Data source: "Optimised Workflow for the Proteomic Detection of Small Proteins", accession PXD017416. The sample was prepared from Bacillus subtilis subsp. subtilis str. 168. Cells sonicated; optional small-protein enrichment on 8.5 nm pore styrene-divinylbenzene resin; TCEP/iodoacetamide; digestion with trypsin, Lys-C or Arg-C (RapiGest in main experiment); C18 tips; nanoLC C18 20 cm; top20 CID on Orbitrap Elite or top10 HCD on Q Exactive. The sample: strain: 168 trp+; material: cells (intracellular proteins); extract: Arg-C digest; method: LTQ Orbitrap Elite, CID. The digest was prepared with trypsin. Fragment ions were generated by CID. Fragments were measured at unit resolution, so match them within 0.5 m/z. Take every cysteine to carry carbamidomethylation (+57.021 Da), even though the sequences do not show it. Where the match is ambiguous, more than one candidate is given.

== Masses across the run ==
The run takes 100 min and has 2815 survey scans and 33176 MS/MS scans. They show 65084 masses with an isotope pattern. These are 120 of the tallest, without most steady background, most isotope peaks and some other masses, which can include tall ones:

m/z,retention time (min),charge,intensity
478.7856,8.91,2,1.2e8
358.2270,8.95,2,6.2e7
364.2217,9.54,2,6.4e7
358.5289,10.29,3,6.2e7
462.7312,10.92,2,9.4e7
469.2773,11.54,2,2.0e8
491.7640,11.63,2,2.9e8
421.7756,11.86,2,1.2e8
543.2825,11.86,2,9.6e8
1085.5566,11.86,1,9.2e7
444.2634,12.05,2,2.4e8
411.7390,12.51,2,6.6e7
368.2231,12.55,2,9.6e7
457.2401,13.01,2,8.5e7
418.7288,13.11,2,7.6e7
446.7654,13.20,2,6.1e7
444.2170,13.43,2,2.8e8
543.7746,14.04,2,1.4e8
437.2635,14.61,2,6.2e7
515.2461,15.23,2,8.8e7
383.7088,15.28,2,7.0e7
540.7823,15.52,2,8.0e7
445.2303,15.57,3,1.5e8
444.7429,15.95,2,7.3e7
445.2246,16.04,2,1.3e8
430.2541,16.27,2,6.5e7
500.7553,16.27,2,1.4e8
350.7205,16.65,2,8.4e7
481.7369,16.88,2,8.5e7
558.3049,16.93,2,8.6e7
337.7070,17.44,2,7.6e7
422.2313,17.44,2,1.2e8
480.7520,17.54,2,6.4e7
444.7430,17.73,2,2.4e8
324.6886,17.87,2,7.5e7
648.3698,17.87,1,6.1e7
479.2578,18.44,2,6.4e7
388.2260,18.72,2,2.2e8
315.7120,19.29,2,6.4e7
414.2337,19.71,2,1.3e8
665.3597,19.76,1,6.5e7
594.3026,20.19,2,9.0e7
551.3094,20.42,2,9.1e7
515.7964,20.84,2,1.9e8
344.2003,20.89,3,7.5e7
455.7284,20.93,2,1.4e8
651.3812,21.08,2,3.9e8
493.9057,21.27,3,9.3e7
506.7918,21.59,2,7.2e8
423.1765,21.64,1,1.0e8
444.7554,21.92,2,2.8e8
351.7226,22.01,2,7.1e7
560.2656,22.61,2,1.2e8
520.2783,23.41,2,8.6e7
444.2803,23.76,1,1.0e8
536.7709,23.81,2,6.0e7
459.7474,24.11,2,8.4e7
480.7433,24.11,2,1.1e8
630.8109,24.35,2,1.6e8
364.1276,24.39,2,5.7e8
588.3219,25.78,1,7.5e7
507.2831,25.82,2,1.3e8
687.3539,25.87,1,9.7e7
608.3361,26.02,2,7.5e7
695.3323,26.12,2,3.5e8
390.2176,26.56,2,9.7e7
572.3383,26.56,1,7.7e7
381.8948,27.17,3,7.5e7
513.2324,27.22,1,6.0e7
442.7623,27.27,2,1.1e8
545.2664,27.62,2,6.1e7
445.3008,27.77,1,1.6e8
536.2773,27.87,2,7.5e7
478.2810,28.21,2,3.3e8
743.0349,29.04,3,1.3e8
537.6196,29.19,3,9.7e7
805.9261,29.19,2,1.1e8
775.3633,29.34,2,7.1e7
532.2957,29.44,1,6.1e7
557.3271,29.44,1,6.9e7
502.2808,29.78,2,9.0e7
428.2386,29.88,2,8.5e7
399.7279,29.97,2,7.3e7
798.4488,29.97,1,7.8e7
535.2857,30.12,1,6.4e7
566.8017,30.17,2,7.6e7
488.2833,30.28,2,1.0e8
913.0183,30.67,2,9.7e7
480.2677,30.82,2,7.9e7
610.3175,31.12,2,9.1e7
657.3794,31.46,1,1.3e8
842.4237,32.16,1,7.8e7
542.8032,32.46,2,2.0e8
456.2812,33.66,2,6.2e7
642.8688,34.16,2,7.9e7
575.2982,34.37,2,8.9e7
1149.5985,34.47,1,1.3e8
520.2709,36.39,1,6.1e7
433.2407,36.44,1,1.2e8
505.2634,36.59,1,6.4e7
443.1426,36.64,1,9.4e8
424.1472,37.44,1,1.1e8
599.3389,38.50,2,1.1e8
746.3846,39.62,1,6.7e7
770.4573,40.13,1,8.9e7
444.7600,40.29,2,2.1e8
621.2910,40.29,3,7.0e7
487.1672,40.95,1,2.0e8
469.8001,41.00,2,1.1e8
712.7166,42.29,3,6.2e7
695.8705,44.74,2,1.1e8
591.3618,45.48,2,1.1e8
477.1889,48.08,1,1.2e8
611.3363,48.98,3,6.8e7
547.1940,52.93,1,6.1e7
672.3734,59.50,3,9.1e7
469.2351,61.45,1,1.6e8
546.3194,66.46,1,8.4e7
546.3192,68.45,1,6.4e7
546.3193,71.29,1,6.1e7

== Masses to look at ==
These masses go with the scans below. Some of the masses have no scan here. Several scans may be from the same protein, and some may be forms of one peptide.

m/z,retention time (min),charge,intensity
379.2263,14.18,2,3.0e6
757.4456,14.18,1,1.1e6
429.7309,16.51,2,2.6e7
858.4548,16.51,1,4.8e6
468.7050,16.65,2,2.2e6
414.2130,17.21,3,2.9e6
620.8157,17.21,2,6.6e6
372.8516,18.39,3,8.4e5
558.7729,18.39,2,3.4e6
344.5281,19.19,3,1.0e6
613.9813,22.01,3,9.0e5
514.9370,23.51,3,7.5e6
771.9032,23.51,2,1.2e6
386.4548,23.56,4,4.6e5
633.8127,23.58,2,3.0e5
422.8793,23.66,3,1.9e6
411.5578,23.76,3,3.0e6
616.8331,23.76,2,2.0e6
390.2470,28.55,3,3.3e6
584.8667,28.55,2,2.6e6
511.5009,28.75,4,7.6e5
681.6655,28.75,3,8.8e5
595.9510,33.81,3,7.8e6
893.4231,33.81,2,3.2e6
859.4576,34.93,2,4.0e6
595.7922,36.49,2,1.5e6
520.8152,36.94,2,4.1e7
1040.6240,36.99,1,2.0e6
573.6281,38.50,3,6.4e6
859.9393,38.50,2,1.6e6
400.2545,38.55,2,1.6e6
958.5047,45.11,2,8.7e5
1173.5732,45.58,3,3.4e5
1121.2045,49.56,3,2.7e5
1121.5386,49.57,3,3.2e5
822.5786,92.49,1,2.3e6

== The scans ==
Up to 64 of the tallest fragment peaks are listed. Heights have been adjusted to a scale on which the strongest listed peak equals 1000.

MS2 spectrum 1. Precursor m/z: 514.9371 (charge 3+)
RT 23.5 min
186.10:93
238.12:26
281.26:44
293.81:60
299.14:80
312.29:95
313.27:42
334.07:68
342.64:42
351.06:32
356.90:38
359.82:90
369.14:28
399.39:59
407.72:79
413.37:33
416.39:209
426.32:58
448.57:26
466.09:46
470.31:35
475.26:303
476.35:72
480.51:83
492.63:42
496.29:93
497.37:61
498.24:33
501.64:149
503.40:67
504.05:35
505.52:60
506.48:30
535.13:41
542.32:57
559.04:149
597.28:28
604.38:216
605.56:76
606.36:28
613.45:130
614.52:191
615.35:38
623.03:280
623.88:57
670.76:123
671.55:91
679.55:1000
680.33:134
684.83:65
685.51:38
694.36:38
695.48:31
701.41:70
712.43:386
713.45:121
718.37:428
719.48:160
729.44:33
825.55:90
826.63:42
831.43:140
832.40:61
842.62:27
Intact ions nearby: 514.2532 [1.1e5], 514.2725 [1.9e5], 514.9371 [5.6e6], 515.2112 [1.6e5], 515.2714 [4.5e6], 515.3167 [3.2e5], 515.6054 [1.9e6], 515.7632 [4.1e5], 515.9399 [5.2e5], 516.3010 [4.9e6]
Assignment: GKIQDAVLNEYHR
How sure: confident
Assigned peaks: y11^2+ (679.55), y5 (718.37), b7 (712.43), y3 (475.26), y10^2+ (623.03), y4 (604.38), y6^2+ (416.39), y5 isotope (719.48), y9^2+ (559.04), y8^2+ (501.64), y6 (831.43), b6 (613.45), b7 isotope (713.45), y2 (312.29), y12^3+ (496.29), b2 (186.10), b8 (825.55), y5^2+ (359.82), b3 or b6-NH3^2+ (299.14), y4 isotope (605.56), y3 isotope (476.35), y6 isotope (832.40), b5 (542.32), b3-H2O (281.26), b8 isotope (826.63), b9^2+ (470.31), b8^2+ (413.37)

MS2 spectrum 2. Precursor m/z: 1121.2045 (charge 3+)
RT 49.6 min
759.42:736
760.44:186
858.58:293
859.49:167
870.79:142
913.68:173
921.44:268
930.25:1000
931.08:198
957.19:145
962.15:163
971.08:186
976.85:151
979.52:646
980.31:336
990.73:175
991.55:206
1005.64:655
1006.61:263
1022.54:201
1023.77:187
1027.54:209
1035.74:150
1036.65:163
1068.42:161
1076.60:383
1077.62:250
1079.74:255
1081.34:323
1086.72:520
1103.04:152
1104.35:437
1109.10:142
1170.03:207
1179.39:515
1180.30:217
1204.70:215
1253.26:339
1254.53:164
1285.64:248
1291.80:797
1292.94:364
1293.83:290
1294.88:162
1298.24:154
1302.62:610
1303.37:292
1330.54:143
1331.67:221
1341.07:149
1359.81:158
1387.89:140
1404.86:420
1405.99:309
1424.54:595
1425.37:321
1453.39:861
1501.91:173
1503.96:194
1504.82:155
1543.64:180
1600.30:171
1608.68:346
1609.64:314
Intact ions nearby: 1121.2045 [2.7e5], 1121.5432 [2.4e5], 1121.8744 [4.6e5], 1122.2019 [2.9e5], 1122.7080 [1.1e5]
Assignment: SAIANAEHNYEMDANNLVISQAFVDEGPTLK
How sure: fairly confident
Assigned peaks: b17^2+ (930.25), y26^2+ (1453.39), y12 (1291.80), y7 (759.42), y9 (1005.64), b18^2+ (979.52), b26^2+ (1424.54), b22^2+ (1179.39), y13 (1404.86), y10 (1076.60), y12 isotope (1292.94), b30^2+ (1608.68), y13 isotope (1405.99), y8 (858.58), y9 isotope (1006.61), b20^2+ (1079.74), y10 isotope (1077.62), b12 (1331.67), y11 (1204.70), y14 (1503.96), y7 isotope (760.44), y8 isotope (859.49), b25^2+ (1359.81), y14 isotope (1504.82)

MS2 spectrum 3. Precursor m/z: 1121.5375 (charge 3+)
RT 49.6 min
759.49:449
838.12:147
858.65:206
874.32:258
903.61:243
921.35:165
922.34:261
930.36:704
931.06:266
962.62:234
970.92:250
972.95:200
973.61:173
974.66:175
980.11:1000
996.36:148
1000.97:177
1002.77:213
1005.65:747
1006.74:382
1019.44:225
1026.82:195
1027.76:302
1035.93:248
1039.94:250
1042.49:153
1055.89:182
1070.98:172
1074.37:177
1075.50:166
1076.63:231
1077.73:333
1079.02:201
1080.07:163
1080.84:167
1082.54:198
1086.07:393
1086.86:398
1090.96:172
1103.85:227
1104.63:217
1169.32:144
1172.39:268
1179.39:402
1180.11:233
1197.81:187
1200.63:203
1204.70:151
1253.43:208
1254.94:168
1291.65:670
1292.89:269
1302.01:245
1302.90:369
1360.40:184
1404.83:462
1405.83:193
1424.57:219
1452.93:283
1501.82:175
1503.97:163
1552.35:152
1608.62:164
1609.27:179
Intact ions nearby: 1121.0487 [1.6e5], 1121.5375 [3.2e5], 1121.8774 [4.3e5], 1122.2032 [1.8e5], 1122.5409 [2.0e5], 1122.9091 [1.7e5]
Assignment: SAIANAEHNYEMDAN[Deamidated]NLVISQAFVDEGPTLK
How sure: tentative
Also possible: SAIANAEHNYEMDANN[Deamidated]LVISQAFVDEGPTLK (doubtful); SAIAN[Deamidated]AEHNYEMDANNLVISQAFVDEGPTLK (doubtful); SAIANAEHN[Deamidated]YEMDANNLVISQAFVDEGPTLK (doubtful)
Too few site-determining ions to place the modification firmly.
Assigned peaks, taking the likeliest candidate: b18^2+ (980.11), y9 (1005.65), b17^2+ (930.36), y12 (1291.65), y13 (1404.83), y7 (759.49), b22^2+ (1179.39), y9 isotope (1006.74), b24^2+ (1302.90), b19-H2O^2+ (1027.76), b16^2+ (874.32), y10 (1076.63), b23^2+ (1253.43), y8 (858.65), b11 (1200.63), y13 isotope (1405.83), b25^2+ (1360.40), b28^2+ or y27-H2O^2+ (1501.82), y14 (1503.97), b29^2+ (1552.35), y11 (1204.70)

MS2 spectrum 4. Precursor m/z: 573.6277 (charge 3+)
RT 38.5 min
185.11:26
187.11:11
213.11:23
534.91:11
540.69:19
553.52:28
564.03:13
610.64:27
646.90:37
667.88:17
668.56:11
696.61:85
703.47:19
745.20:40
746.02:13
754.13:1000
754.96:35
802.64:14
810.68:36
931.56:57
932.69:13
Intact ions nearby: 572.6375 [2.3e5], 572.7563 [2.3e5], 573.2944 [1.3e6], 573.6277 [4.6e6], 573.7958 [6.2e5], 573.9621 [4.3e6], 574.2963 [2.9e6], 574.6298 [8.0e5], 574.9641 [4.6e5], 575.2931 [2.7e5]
Assignment: VIDGNN[Deamidated]GLFVAMPSKR
How sure: leaning
Also possible: VIDGN[Deamidated]NGLFVAMPSKR (doubtful)
Too few site-determining ions to place the modification firmly.
Assigned peaks, taking the likeliest candidate: y14^2+ (754.13), y13^2+ (696.61), b9 (931.56), y15^2+ (810.68), y10^2+ (553.52), y11^2+ (610.64), a2 (185.11), b2 (213.11), b9 isotope (932.69)

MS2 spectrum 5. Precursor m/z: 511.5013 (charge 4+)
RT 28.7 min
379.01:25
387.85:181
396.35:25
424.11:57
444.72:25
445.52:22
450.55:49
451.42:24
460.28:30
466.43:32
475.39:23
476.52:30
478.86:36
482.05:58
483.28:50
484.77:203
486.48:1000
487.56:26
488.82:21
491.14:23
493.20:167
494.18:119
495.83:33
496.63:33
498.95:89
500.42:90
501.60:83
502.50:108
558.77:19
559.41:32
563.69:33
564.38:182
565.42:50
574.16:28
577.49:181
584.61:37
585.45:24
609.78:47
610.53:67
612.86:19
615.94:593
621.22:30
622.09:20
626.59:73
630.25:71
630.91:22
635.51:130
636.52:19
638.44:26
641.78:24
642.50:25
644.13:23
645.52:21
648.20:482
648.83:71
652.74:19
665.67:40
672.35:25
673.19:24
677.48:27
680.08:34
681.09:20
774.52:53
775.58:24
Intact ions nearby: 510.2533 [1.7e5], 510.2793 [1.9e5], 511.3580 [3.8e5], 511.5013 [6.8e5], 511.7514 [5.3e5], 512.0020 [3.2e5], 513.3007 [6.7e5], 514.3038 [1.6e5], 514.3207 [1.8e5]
Assignment: TPDGEFRDITHPINSSTR
How sure: fairly confident
Assigned peaks: y16^3+ (615.94), y17^3+ (648.20), y5 (564.38), y15^3+ (577.49), y7^2+ (387.85), b11^2+ (635.51), b5 (500.42), y7 (774.52), y5 isotope (565.42), y6 (677.48), y7 isotope (775.58)

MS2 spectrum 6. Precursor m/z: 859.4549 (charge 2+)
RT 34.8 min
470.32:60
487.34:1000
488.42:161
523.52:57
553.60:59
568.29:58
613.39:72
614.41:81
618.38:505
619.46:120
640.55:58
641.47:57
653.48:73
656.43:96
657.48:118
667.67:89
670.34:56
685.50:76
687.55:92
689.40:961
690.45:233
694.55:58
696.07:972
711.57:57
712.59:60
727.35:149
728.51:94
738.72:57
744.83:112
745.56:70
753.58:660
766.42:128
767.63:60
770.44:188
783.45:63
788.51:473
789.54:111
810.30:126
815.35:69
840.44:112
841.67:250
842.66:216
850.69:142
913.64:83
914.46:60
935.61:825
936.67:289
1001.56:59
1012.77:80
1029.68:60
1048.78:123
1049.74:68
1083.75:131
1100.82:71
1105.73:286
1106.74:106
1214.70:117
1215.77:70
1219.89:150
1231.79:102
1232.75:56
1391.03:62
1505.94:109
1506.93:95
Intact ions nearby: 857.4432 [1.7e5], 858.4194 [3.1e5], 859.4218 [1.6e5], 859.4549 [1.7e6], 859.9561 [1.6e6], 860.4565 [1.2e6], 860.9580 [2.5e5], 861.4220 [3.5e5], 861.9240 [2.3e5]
Assignment: VIDGNNGLFVAMPSKR
How sure: confident
Assigned peaks: y4 (487.34), y13^2+ (696.07), y6 (689.40), y8 (935.61), y14^2+ (753.58), y5 (618.38), y7 (788.51), y8 isotope (936.67), y10 (1105.73), y6 isotope (690.45), y7-H2O (770.44), y4 isotope (488.42), p-H2O^2+ (850.69), b8-NH3 (766.42), y15^2+ (810.30), y9 (1048.78), y5 isotope (619.46), b12-NH3 (1214.70), y7 isotope (789.54), y14 (1505.94), y10 isotope (1106.74), b12 (1231.79), y14 isotope (1506.93), y12^2+ (667.67), b7-NH3 (653.48), b6 (613.39), b11 (1100.82), b12-NH3 isotope (1215.77), y9 isotope (1049.74), b8 (783.45), b10 (1029.68), y4-NH3 (470.32), y10^2+ (553.60), a10 (1001.56), b7 (670.34), b12 isotope (1232.75)

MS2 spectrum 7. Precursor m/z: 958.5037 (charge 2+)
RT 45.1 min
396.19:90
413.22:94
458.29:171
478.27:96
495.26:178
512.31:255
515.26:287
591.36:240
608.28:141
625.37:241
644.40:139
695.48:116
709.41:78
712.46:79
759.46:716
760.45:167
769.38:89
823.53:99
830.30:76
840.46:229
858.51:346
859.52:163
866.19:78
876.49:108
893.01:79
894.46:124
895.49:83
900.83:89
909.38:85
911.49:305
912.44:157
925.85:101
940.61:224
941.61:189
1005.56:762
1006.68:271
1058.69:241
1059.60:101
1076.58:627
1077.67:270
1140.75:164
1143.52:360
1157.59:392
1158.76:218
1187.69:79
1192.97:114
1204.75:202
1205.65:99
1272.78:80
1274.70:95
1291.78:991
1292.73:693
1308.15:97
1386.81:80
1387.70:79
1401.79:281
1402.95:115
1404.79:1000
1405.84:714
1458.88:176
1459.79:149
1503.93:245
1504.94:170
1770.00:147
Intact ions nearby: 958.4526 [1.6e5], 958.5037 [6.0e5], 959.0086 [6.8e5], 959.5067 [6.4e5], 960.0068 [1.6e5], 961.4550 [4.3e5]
Compared with scan 2, the neutral mass is about 1445.60 Da lighter. The peaks in common include that scan's y7, y8, y9, y10, y11, y12, y13 and y14.
Assignment: ANNLVISQAFVDEGPTLK
How sure: confident
Assigned peaks: y13 (1404.79), y12 (1291.78), y9 (1005.56), y7 (759.46), y13 isotope (1405.84), y12 isotope (1292.73), y10 (1076.58), b11 (1157.59), y8 (858.51), b9 (911.49), y5 (515.26), b13 (1401.79), y9 isotope (1006.68), y10 isotope (1077.67), b5 (512.31), y14 (1503.93), b10 (1058.69), b6 (625.37), b8 (840.46), b11 isotope (1158.76), y11 (1204.75), b5-NH3 (495.26), b14 (1458.88), y4 (458.29), y14 isotope (1504.94), y7 isotope (760.45), y8 isotope (859.52), b9 isotope (912.44), b14 isotope (1459.79), b17 (1770.00), b6-NH3 (608.28), y6 (644.40), b9-NH3 (894.46), b7-NH3 (695.48), b13 isotope (1402.95), y11 isotope (1205.65), b8-NH3 (823.53), y12-NH3 (1274.70), b4 (413.22), b4-NH3 (396.19), b9-NH3 isotope (895.49), b12 (1272.78), y13-H2O (1386.81), b7 (712.46), y11-NH3 (1187.69), y16^2+ (866.19)

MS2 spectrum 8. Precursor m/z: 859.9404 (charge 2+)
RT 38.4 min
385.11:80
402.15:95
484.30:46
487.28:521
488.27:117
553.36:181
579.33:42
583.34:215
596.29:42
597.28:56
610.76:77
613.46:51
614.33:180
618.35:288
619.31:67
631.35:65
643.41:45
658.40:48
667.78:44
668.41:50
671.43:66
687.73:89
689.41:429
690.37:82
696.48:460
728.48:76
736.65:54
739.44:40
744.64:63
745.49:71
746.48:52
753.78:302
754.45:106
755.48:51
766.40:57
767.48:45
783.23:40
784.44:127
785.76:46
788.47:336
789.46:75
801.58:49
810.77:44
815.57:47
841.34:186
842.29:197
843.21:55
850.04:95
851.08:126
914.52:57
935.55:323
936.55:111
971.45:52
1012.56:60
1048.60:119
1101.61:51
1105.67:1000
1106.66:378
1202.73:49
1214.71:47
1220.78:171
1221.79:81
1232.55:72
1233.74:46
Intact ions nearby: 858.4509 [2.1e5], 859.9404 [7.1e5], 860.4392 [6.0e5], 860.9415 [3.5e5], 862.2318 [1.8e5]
Against scan 6, this peptide measures about 0.97 Da heavier. The peaks in common include scan 6's y6, y7, y8, y9, y10, y10^2+, y13^2+ and y14^2+.
Assignment: VIDGNN[Deamidated]GLFVAMPSKR
How sure: confident
Assigned peaks: y10 (1105.67), y4 (487.28), y13^2+ (696.48), y6 (689.41), y10 isotope (1106.66), y7 (788.47), y8 (935.55), y14^2+ (753.78), y5 (618.35), y10^2+ (553.36), b6 (614.33), y11 (1220.78), b8 (784.44), p-H2O^2+ (851.08), y9 (1048.60), y4 isotope (488.27), y8 isotope (936.55), y6 isotope (690.37), y11 isotope (1221.79), b4 (385.11), y7 isotope (789.46), b12 (1232.55), y5 isotope (619.31), b10-H2O (1012.56), b9-NH3 (914.52), b8-H2O (766.40), b6-NH3 (597.28), b11 (1101.61), y11-H2O (1202.73), b12-H2O (1214.71), b12 isotope (1233.74), a7 (643.41), b6-H2O (596.29)

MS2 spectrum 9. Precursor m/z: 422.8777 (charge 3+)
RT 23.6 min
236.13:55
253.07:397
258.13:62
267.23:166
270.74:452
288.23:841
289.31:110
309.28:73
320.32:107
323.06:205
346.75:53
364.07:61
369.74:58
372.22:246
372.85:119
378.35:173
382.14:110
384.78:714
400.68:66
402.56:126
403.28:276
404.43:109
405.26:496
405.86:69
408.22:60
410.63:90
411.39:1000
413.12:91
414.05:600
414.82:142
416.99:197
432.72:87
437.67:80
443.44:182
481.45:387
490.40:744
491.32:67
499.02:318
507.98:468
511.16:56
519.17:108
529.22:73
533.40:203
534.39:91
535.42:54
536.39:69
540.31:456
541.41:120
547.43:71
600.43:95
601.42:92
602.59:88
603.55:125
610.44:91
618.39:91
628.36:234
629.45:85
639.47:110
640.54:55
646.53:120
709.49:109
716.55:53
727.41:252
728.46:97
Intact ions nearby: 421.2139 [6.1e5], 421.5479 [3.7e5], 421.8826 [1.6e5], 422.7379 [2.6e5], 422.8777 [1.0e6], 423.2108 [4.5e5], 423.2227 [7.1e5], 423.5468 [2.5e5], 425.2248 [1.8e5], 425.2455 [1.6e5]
Assignment: DHEFVVHDIR
How sure: confident
Assigned peaks: y2 (288.23), b8^2+ (490.40), y9^3+ (384.78), y8^2+ (507.98), y4 (540.31), y4^2+ (270.74), b2 (253.07), b8-H2O^2+ (481.45), y3 (403.28), b6 (727.41), b5 (628.36), p-H2O^3+ (416.99), y7^2+ (443.44), y4 isotope (541.41), b3 (382.14), y5 (639.47), y5^2+ (320.32), b6 isotope (728.46), b7^2+ (432.72), b5 isotope (629.45), b4 (529.22), y6^2+ (369.74), b4-H2O (511.16), y5 isotope (640.54)

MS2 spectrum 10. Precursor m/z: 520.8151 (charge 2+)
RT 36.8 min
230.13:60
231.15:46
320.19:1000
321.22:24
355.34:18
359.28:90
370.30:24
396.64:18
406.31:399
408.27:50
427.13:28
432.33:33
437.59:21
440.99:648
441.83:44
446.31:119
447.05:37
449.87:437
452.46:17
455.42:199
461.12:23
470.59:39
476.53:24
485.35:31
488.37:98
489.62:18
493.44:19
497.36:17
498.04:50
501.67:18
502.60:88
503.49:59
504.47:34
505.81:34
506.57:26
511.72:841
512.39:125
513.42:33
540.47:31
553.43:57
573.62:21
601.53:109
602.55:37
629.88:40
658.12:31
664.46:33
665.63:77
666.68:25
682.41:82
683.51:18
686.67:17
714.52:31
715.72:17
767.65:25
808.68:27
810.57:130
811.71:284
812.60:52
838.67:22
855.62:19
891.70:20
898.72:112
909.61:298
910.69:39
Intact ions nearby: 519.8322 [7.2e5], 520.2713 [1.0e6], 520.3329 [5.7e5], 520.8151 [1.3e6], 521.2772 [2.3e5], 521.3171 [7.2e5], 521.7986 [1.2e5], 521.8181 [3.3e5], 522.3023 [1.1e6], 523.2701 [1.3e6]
Assignment: AASPIIEKVL
How sure: fairly confident
Assigned peaks: p-H2O^2+ (511.72), y8-H2O^2+ (440.99), y8^2+ (449.87), y7^2+ (406.31), b9 (909.61), y7 (811.71), b9^2+ (455.42), b8 (810.57), y8 (898.72), y5 (601.53), y4 (488.37), y3 (359.28), b7 (682.41), b3 (230.13), b6 (553.43), y7 isotope (812.60), b9 isotope (910.69), y5 isotope (602.55), b7-H2O (664.46), y9^2+ (485.35), y6 (714.52), b7 isotope (683.51), y6 isotope (715.72)

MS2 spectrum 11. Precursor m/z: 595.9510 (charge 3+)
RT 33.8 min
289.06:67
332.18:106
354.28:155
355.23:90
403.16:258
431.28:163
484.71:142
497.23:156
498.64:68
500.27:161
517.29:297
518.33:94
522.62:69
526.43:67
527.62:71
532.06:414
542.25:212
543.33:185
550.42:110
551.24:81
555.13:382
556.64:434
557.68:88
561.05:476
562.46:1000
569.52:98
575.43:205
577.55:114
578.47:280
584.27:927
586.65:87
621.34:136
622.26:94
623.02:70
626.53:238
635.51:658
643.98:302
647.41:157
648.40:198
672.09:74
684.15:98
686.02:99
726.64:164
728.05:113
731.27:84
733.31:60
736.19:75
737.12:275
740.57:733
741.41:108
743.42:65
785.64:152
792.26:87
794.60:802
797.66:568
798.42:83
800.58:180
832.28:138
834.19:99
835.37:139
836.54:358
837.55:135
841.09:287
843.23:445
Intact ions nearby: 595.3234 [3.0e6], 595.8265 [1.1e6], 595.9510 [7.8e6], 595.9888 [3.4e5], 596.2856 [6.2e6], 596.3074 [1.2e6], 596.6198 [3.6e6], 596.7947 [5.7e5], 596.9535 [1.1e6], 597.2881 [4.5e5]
Against scan 5, this peptide measures about 257.14 Da lighter. Shared peaks include that scan's b11^2+. Shifted by that mass, divided by the ion's charge: scan 5's y7 to 517.29 (y5 here), y17^3+ to 562.46 (y15^3+ here).
Assignment: TPDGEFRDITHPINSS
How sure: confident
Assigned peaks: y15^3+ (562.46), y14^2+ (794.60), b13^2+ (740.57), b11^2+ (635.51), b14^2+ (797.66), b15^3+ (561.05), y15^2+ (843.23), b14^3+ (532.06), y11^2+ (643.98), y5 (517.29), b15^2+ (841.09), y13^2+ (737.12), y4-NH3 (403.16), b5 or y5-NH3 (500.27), b6 (647.41), b12^2+ (684.15), y5 isotope (518.33), y3-H2O (289.06)

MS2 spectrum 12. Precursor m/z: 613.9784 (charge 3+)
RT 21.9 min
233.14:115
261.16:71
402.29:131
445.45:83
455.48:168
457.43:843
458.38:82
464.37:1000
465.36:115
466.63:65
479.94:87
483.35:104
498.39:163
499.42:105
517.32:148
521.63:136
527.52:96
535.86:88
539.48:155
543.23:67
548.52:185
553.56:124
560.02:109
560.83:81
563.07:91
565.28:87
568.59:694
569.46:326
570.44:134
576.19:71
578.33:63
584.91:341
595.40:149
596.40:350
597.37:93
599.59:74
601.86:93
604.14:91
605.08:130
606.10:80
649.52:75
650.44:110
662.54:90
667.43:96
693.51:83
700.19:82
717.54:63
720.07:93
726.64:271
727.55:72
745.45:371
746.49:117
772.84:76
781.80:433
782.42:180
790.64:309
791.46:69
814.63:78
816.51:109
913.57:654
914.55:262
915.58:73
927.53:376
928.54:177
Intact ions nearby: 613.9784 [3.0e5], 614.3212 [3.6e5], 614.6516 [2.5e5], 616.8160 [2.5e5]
Assignment: FLQGKHTDPAEVDNIR
How sure: confident
Assigned peaks: b8^2+ (464.37), y8^2+ (457.43), y8 (913.57), b8 (927.53), y6 (745.45), y14^2+ (790.64), y13^2+ (726.64), y8 isotope (914.55), b10^2+ (548.52), b8 isotope (928.54), b8-H2O^2+ (455.48), b10-H2O^2+ (539.48), y4 (517.32), y3 (402.29), y6 isotope (746.49), a2 (233.14), y7 (816.51), b13^2+ (720.07), b12^2+ (662.54), y10^2+ or y15^3+ (565.28), b2 (261.16), y13-H2O^2+ (717.54)

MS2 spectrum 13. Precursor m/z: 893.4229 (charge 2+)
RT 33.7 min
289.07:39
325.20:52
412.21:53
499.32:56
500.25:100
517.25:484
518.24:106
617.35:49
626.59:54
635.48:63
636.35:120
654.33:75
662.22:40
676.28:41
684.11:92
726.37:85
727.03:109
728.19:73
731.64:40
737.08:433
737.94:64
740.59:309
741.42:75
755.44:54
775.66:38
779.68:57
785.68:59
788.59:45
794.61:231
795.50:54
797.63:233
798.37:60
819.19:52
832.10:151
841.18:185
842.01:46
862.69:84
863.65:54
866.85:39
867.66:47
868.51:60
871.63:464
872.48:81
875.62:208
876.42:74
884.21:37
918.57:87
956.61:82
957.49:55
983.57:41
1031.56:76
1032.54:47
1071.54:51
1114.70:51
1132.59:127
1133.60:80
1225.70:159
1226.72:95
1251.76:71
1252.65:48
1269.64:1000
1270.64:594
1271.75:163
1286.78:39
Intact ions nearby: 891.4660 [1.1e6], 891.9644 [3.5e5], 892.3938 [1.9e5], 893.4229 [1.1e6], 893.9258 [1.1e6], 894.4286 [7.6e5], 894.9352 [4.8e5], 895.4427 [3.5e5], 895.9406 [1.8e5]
Same neutral mass as scan 11, at another charge and at about the same time. Recurring here: scan 11's b12^2+, b13^2+, b14^2+, b15^2+, y5, y13^2+ and y14^2+.
Assignment: TPDGEFRDITHPINSS
How sure: confident
Assigned peaks: b11 (1269.64), b11 isotope (1270.64), y5 (517.25), y13^2+ (737.08), b13^2+ (740.59), b14^2+ (797.63), y14^2+ (794.61), b15^2+ (841.18), b15-H2O^2+ (832.10), b10 (1132.59), y6-H2O (636.35), y5 isotope (518.24), b5 (500.25), b12^2+ (684.11), b8 (918.57), b10 isotope (1133.60), b9 (1031.56), y6 (654.33), b11-H2O (1251.76), y8 (868.51), y5-H2O (499.32), y7 (755.44), b10-H2O (1114.70), b9 isotope (1032.54), y9 (983.57), y3-H2O (289.07), y11 (1286.78)

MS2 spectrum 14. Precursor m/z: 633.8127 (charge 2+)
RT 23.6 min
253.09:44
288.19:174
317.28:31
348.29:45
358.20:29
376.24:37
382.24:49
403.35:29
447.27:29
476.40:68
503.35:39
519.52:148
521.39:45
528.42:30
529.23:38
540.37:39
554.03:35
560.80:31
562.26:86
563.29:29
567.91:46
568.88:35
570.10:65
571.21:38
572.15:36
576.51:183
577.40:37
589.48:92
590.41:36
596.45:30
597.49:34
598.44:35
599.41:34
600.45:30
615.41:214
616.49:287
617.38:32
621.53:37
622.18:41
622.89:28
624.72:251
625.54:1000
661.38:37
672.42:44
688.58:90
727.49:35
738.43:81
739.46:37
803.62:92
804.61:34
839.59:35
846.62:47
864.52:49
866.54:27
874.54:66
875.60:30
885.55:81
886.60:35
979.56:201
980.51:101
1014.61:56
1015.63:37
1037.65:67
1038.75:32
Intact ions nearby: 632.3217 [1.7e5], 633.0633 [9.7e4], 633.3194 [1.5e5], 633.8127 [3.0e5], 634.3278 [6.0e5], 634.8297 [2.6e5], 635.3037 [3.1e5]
Same neutral mass as scan 9, in a different charge state and at about the same time. The peaks in common include that scan's b2, b3, b4, b6, y2, y3 and y4.
Assignment: DHEFVVHDIR
How sure: confident
Assigned peaks: p-H2O^2+ (624.72), b8 (979.56), y9^2+ (576.51), y2 (288.19), b8 isotope (980.51), y7 (885.55), y6 (738.43), y8 (1014.61), b7 (864.52), b3 (382.24), b2 (253.09), y4 (540.37), b4 (529.23), y6 isotope (739.46), y8 isotope (1015.63), b6 (727.49), y7 isotope (886.60), y3 (403.35)

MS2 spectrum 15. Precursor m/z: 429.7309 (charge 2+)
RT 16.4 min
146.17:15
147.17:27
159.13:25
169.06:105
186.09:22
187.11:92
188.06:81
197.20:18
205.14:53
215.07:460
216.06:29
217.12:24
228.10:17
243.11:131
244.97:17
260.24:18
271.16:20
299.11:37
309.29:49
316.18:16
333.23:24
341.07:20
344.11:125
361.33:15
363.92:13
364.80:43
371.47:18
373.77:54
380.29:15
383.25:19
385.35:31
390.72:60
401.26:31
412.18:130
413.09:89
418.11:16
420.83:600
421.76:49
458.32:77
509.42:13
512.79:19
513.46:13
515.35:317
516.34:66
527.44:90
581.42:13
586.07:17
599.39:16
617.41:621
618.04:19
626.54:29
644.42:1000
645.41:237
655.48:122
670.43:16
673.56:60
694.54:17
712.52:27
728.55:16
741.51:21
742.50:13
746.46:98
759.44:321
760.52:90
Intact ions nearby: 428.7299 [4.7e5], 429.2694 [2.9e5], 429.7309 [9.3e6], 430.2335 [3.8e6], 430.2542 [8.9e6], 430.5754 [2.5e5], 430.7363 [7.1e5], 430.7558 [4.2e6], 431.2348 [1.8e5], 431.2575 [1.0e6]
Relative to scan 7, this peptide measures about 1057.55 Da lighter. The peaks in common include that scan's y4, y5, y6 and y7. Shifted by that mass: scan 7's b12 to 215.07 (b2 here), b13 to 344.11 (b3 here), b14 to 401.26 (b4 here), b17 to 712.52 (b7 here), y11 to 147.17 (y1 here).
Assignment: VDEGPTLK
How sure: confident
Assigned peaks: y6 (644.42), p-H2O^2+ (420.83), b2 (215.07), y7 (759.44), y5 (515.35), y6 isotope (645.41), y2-NH3 (243.11), b3 (344.11), a2 (187.11), y7 isotope (760.52), y4 (458.32), y5 isotope (516.34), b4 (401.26), b7 (712.52), y1 (147.17), y7-H2O (741.51), y7-H2O isotope (742.50)

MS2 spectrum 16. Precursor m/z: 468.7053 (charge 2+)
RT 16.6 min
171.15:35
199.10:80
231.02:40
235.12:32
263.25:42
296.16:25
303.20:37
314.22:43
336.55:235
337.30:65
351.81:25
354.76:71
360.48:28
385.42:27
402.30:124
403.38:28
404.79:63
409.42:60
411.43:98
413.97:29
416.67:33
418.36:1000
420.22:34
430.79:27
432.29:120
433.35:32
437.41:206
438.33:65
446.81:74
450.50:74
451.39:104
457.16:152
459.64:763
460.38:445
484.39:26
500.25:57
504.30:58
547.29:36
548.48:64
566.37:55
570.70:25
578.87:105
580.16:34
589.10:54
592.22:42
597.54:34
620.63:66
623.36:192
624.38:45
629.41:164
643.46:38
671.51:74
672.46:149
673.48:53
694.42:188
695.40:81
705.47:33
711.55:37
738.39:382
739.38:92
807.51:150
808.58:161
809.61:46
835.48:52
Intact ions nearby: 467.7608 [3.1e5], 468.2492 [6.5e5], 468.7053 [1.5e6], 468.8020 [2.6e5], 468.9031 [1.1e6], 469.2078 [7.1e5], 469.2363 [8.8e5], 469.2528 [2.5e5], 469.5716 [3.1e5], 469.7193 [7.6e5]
Assignment: TPDGEFRD
How sure: confident
Assigned peaks: y7^2+ (418.36), p-H2O^2+ (459.64), y6 (738.39), y3 (437.41), y5 (623.36), b6-H2O (629.41), b7^2+ (402.30), y6 isotope (739.38), b2 (199.10), y3 isotope (438.33), b5 (500.25), y4 (566.37), y7 (835.48), y5 isotope (624.38), b3 (314.22), a2 (171.15), y3-NH3 (420.22), b3-H2O (296.16)

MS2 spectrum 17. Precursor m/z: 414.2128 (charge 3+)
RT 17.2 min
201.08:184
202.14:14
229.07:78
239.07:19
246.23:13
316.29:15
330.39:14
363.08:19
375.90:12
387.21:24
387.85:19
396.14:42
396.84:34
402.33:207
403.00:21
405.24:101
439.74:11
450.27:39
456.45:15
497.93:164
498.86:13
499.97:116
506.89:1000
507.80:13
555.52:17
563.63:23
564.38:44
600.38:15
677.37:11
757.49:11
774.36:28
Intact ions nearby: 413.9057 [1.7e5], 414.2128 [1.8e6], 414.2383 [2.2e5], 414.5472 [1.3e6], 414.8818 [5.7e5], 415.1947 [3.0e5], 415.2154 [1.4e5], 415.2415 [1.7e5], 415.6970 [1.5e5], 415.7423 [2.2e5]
Assignment: DITHPINSSTR
How sure: confident
Assigned peaks: y9^2+ (506.89), a2 (201.08), y9-H2O^2+ (497.93), b2 (229.07), b7^2+ (396.14), y4 (450.27), b7-H2O^2+ (387.21), y10^2+ (563.63)

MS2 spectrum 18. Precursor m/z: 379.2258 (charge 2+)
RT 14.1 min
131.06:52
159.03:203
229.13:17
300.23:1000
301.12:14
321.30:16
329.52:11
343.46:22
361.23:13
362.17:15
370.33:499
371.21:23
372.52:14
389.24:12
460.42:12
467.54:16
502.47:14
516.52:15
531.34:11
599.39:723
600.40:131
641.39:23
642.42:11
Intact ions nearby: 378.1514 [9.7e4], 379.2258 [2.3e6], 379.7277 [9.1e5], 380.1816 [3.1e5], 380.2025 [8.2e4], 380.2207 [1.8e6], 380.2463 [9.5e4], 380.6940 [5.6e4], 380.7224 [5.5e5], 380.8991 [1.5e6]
Assignment: ASPIIEK
How sure: confident
Assigned peaks: y5^2+ (300.23), y5 (599.39), p-H2O^2+ (370.33), b2 (159.03), y5 isotope (600.40), a2 (131.06)

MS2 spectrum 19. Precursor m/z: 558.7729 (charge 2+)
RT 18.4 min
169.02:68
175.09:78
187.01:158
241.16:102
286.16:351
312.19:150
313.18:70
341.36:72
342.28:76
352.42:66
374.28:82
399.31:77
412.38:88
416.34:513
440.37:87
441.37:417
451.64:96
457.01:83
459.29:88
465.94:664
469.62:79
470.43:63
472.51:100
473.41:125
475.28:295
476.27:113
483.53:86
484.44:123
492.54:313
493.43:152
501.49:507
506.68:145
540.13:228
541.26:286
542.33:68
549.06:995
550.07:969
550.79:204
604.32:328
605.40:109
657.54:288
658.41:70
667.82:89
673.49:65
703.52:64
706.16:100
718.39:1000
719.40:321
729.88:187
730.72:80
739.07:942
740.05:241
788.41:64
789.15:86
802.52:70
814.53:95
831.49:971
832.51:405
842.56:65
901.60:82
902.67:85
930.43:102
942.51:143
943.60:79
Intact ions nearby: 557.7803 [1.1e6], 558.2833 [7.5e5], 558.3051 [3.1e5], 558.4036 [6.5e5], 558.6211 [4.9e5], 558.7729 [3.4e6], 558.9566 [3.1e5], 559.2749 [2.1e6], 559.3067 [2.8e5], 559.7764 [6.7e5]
Compared with scan 1, this peptide measures about 426.26 Da lighter. Shared peaks include that scan's y2, y3, y4, y5, y6, y6^2+ and y8^2+. Shifted by that mass, divided by the ion's charge: scan 1's b6 to 187.01 (b2 here), b7 to 286.16 (b3 here), b8 to 399.31 (b4 here), y11^2+ to 465.94 (y7^2+ here).
Assignment: DAVLNEYHR
How sure: confident
Assigned peaks: y5 (718.39), y6 (831.49), y7^2+ (465.94), y6^2+ (416.34), y8^2+ (501.49), y6 isotope (832.51), b3 (286.16), y4 (604.32), y5 isotope (719.40), y3 (475.28), b2 (187.01), y2 (312.19), b8 (942.51), y3 isotope (476.27), y4 isotope (605.40), y7 (930.43), b8 isotope (943.60), y1 (175.09), b4 (399.31), b2-H2O (169.02), b7-NH3 (788.41)

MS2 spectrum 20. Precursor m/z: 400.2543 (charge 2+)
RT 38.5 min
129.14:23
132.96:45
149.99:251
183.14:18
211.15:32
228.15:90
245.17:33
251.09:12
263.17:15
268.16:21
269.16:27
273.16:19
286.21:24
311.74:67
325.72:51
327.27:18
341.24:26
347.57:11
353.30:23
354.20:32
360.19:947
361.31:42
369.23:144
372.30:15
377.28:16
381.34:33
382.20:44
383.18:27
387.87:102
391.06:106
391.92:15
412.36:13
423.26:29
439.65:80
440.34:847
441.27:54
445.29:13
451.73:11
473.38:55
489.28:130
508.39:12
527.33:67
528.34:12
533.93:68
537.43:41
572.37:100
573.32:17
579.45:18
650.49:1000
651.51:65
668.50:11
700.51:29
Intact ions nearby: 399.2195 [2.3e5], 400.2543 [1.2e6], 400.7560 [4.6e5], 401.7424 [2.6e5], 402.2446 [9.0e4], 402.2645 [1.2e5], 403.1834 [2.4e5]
Assignment: VKVLPIM
How sure: fairly confident
Assigned peaks: b6 (650.49), y3 (360.19), b4 (440.34), y1 (149.99), p-H2O^2+ (391.06), y5 (572.37), b2 (228.15), b6 isotope (651.51), y4 (473.38), b4 isotope (441.27), y3 isotope (361.31), b5 (537.43), y2-H2O (245.17), b2-NH3 (211.15), b4-NH3 (423.26), y6 (700.51), y5 isotope (573.32), y2 (263.17)

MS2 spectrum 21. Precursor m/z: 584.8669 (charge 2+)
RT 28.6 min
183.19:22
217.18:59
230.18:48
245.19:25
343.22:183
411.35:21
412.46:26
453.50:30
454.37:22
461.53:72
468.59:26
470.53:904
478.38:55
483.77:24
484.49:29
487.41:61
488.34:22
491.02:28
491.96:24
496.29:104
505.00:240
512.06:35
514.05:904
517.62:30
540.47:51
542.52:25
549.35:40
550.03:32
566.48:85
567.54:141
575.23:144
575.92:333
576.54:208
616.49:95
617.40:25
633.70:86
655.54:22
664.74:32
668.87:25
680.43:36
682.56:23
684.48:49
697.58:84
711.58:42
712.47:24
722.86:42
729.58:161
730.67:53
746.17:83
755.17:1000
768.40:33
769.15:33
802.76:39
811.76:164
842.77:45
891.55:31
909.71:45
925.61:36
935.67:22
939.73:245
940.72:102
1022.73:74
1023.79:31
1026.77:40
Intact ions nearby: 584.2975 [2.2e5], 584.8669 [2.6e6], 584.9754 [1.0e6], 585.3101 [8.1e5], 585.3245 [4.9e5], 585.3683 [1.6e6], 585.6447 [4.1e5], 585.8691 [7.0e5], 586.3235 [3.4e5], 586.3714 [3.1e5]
Against scan 10, this peptide measures about 128.10 Da heavier. The peaks in common include scan 10's b3, b7 and b9. Moved by the same mass: that scan's y3 to 487.41 (y4 here), y4 to 616.49 (y5 here), y5 to 729.58 (y6 here), y6 to 842.77 (y7 here), y7 to 939.73 (y8 here).
Assignment: AASPIIEKVLK
How sure: confident
Assigned peaks: y8^2+ (470.53), y9^2+ (514.05), p-H2O^2+ (575.92), y8 (939.73), y9-H2O^2+ (505.00), y6 (729.58), y8 isotope (940.72), y5 (616.49), b10 (1022.73), y4 (487.41), y6 isotope (730.67), b3 (230.18), y7 (842.77), b9 (909.71), y6-H2O (711.58), y9 (1026.77), b10 isotope (1023.79), b9-H2O (891.55), y5 isotope (617.40), b7 (682.56), y4 isotope (488.34)

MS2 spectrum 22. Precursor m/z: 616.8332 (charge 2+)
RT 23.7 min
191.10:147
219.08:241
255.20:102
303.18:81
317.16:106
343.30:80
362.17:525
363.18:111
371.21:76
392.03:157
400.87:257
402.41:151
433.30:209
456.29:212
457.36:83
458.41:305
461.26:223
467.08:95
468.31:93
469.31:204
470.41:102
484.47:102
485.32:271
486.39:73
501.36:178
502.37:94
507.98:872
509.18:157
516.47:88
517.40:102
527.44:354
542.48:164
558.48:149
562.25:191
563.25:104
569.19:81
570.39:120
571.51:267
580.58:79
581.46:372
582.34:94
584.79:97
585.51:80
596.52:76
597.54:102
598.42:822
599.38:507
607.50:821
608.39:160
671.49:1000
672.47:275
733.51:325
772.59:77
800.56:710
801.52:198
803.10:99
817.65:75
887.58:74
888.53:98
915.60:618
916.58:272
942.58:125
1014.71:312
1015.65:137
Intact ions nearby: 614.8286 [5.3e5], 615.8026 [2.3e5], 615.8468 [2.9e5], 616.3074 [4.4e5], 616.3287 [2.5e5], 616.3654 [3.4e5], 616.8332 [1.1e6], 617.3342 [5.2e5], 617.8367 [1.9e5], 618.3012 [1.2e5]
Assignment: AFVDEGPTLKR
How sure: confident
Assigned peaks: y6 (671.49), y9^2+ (507.98), y7 (800.56), y8 (915.60), y10^2+ (581.46), y9 (1014.71), y8^2+ (458.41), y6 isotope (672.47), y8 isotope (916.58), y7^2+ (400.87), b2 (219.08), b4 (433.30), y7 isotope (801.52), b5 (562.25), y9 isotope (1015.65), y4 (517.40), y2 (303.18), y5-H2O (596.52), b8 (817.65)

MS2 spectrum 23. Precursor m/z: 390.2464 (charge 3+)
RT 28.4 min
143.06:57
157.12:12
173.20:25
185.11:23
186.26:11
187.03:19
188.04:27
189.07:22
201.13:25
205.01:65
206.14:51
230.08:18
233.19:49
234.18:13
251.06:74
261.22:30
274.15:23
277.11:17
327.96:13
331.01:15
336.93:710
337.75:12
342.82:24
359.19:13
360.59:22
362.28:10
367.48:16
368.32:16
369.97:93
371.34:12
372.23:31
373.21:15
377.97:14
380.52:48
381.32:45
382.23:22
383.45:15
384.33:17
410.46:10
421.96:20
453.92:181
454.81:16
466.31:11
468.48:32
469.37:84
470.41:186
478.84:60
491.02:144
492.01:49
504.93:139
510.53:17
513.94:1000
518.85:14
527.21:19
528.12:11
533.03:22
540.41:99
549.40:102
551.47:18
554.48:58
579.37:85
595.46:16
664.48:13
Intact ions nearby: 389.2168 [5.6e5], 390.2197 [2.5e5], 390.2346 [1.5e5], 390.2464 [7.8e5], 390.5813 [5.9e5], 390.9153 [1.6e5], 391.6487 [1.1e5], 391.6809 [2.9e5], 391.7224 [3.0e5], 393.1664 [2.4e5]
Assignment: AASPIIEKVLK
How sure: fairly confident
Assigned peaks: y9^2+ (513.94), y9-H2O^3+ (336.93), y8^2+ or y4-NH3 (470.41), y9-H2O^2+ (504.93), y10^2+ (549.40), y10-H2O^2+ (540.41), y4-H2O (469.37), b2 (143.06), y7^2+ (421.96)

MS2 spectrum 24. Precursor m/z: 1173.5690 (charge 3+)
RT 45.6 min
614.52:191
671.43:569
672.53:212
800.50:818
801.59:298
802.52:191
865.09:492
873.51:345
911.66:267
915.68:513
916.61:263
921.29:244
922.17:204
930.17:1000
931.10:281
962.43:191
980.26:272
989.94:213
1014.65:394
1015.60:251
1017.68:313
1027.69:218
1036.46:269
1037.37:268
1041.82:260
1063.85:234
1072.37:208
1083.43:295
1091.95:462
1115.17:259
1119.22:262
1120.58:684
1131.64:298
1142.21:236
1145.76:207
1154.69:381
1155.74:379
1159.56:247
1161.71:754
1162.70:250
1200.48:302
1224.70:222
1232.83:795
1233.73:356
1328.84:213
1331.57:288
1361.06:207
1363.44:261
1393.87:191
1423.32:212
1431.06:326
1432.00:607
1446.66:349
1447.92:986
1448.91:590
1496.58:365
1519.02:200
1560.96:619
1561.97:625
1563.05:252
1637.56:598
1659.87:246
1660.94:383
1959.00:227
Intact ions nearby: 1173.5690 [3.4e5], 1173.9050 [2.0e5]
Assignment: SAIANAEHNYEMDANNLVISQAFVDEGPTLKR selected as M+1
How sure: tentative
Also possible: SAIANAEHNYEMDAN[Deamidated]NLVISQAFVDEGPTLKR (doubtful); SAIANAEHNYEMDANN[Deamidated]LVISQAFVDEGPTLKR (doubtful)
Assigned peaks, taking the likeliest candidate: b17^2+ (930.17), y13 (1447.92), y7 (800.50), y11 (1232.83), y10 (1161.71), y14 isotope (1561.97), y14 (1560.96), y13 isotope (1448.91), y6 (671.43), y8 (915.68), y9 (1014.65), y11 isotope (1233.73), b13 (1446.66), b16^2+ (873.51), y25^2+ (1431.06), b11 (1200.48), y7 isotope (801.59), b12 (1331.57), b19^2+ or y19^2+ (1036.46), y8 isotope (916.61), y9 isotope (1015.60), y10 isotope (1162.70), y21^2+ (1159.56), y15 (1659.87), y6 isotope (672.53), y5 (614.52)

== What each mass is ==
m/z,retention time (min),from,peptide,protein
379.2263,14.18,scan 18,ASPIIEK,rplV
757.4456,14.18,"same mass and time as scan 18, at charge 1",ASPIIEK,rplV
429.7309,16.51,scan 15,VDEGPTLK,rplV
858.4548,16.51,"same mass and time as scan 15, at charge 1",VDEGPTLK,rplV
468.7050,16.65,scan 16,TPDGEFRD,spoVG
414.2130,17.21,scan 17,DITHPINSSTR,spoVG
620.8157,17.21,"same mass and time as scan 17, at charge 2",DITHPINSSTR,spoVG
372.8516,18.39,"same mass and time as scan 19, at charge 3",DAVLNEYHR,spoVG
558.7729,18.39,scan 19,DAVLNEYHR,spoVG
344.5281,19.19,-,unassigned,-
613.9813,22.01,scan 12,FLQGKHTDPAEVDNIR,RsbR positive regulator of sigma-B (A0AAP1E2S2)
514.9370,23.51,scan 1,GKIQDAVLNEYHR,spoVG
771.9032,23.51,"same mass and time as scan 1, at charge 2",GKIQDAVLNEYHR,spoVG
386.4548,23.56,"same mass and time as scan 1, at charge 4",GKIQDAVLNEYHR,spoVG
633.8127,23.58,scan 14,DHEFVVHDIR,spoVG
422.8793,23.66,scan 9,DHEFVVHDIR,spoVG
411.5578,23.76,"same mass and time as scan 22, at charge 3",AFVDEGPTLKR,rplV
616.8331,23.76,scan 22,AFVDEGPTLKR,rplV
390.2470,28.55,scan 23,AASPIIEKVLK,rplV
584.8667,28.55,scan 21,AASPIIEKVLK,rplV
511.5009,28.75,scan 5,TPDGEFRDITHPINSSTR,spoVG
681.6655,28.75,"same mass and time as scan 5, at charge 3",TPDGEFRDITHPINSSTR,spoVG
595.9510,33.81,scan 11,TPDGEFRDITHPINSS,spoVG
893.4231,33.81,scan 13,TPDGEFRDITHPINSS,spoVG
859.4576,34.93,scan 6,VIDGNNGLFVAMPSKR,spoVG
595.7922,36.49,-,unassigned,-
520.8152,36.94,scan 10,AASPIIEKVL,rplV
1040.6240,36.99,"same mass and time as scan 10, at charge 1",AASPIIEKVL,rplV
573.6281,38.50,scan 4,VIDGNN[Deamidated]GLFVAMPSKR (site uncertain),spoVG
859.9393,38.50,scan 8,VIDGNN[Deamidated]GLFVAMPSKR,spoVG
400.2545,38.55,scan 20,VKVLPIM,RsbR positive regulator of sigma-B (A0AAP1E2S2)
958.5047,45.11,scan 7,ANNLVISQAFVDEGPTLK,rplV
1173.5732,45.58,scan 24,SAIANAEHNYEMDANNLVISQAFVDEGPTLKR selected as M+1 (uncertain),"rplV, if the peptide is right"
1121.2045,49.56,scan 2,SAIANAEHNYEMDANNLVISQAFVDEGPTLK,rplV
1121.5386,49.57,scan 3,SAIANAEHNYEMDAN[Deamidated]NLVISQAFVDEGPTLK (site uncertain),rplV
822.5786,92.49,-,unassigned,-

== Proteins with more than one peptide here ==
- Scans 1, 4, 5, 6, 8, 9, 11, 13, 14, 16, 17 and 19: 8 peptides of Putative septation protein SpoVG (spoVG, P28015). These scans cover residues 26-82 of its 97 residues.
- Scans 2, 3, 7, 10, 15, 18, 21, 22 and 23: 7 peptides of Large ribosomal subunit protein uL22 (rplV, P42060). These scans cover residues 42-84 of its 113 residues. Scan 24 may belong here too.
- Scans 12 and 20: 2 peptides of RsbR positive regulator of sigma-B (B4122_1910, A0AAP1E2S2). These scans cover residues 64-79 and 255-261 of its 261 residues.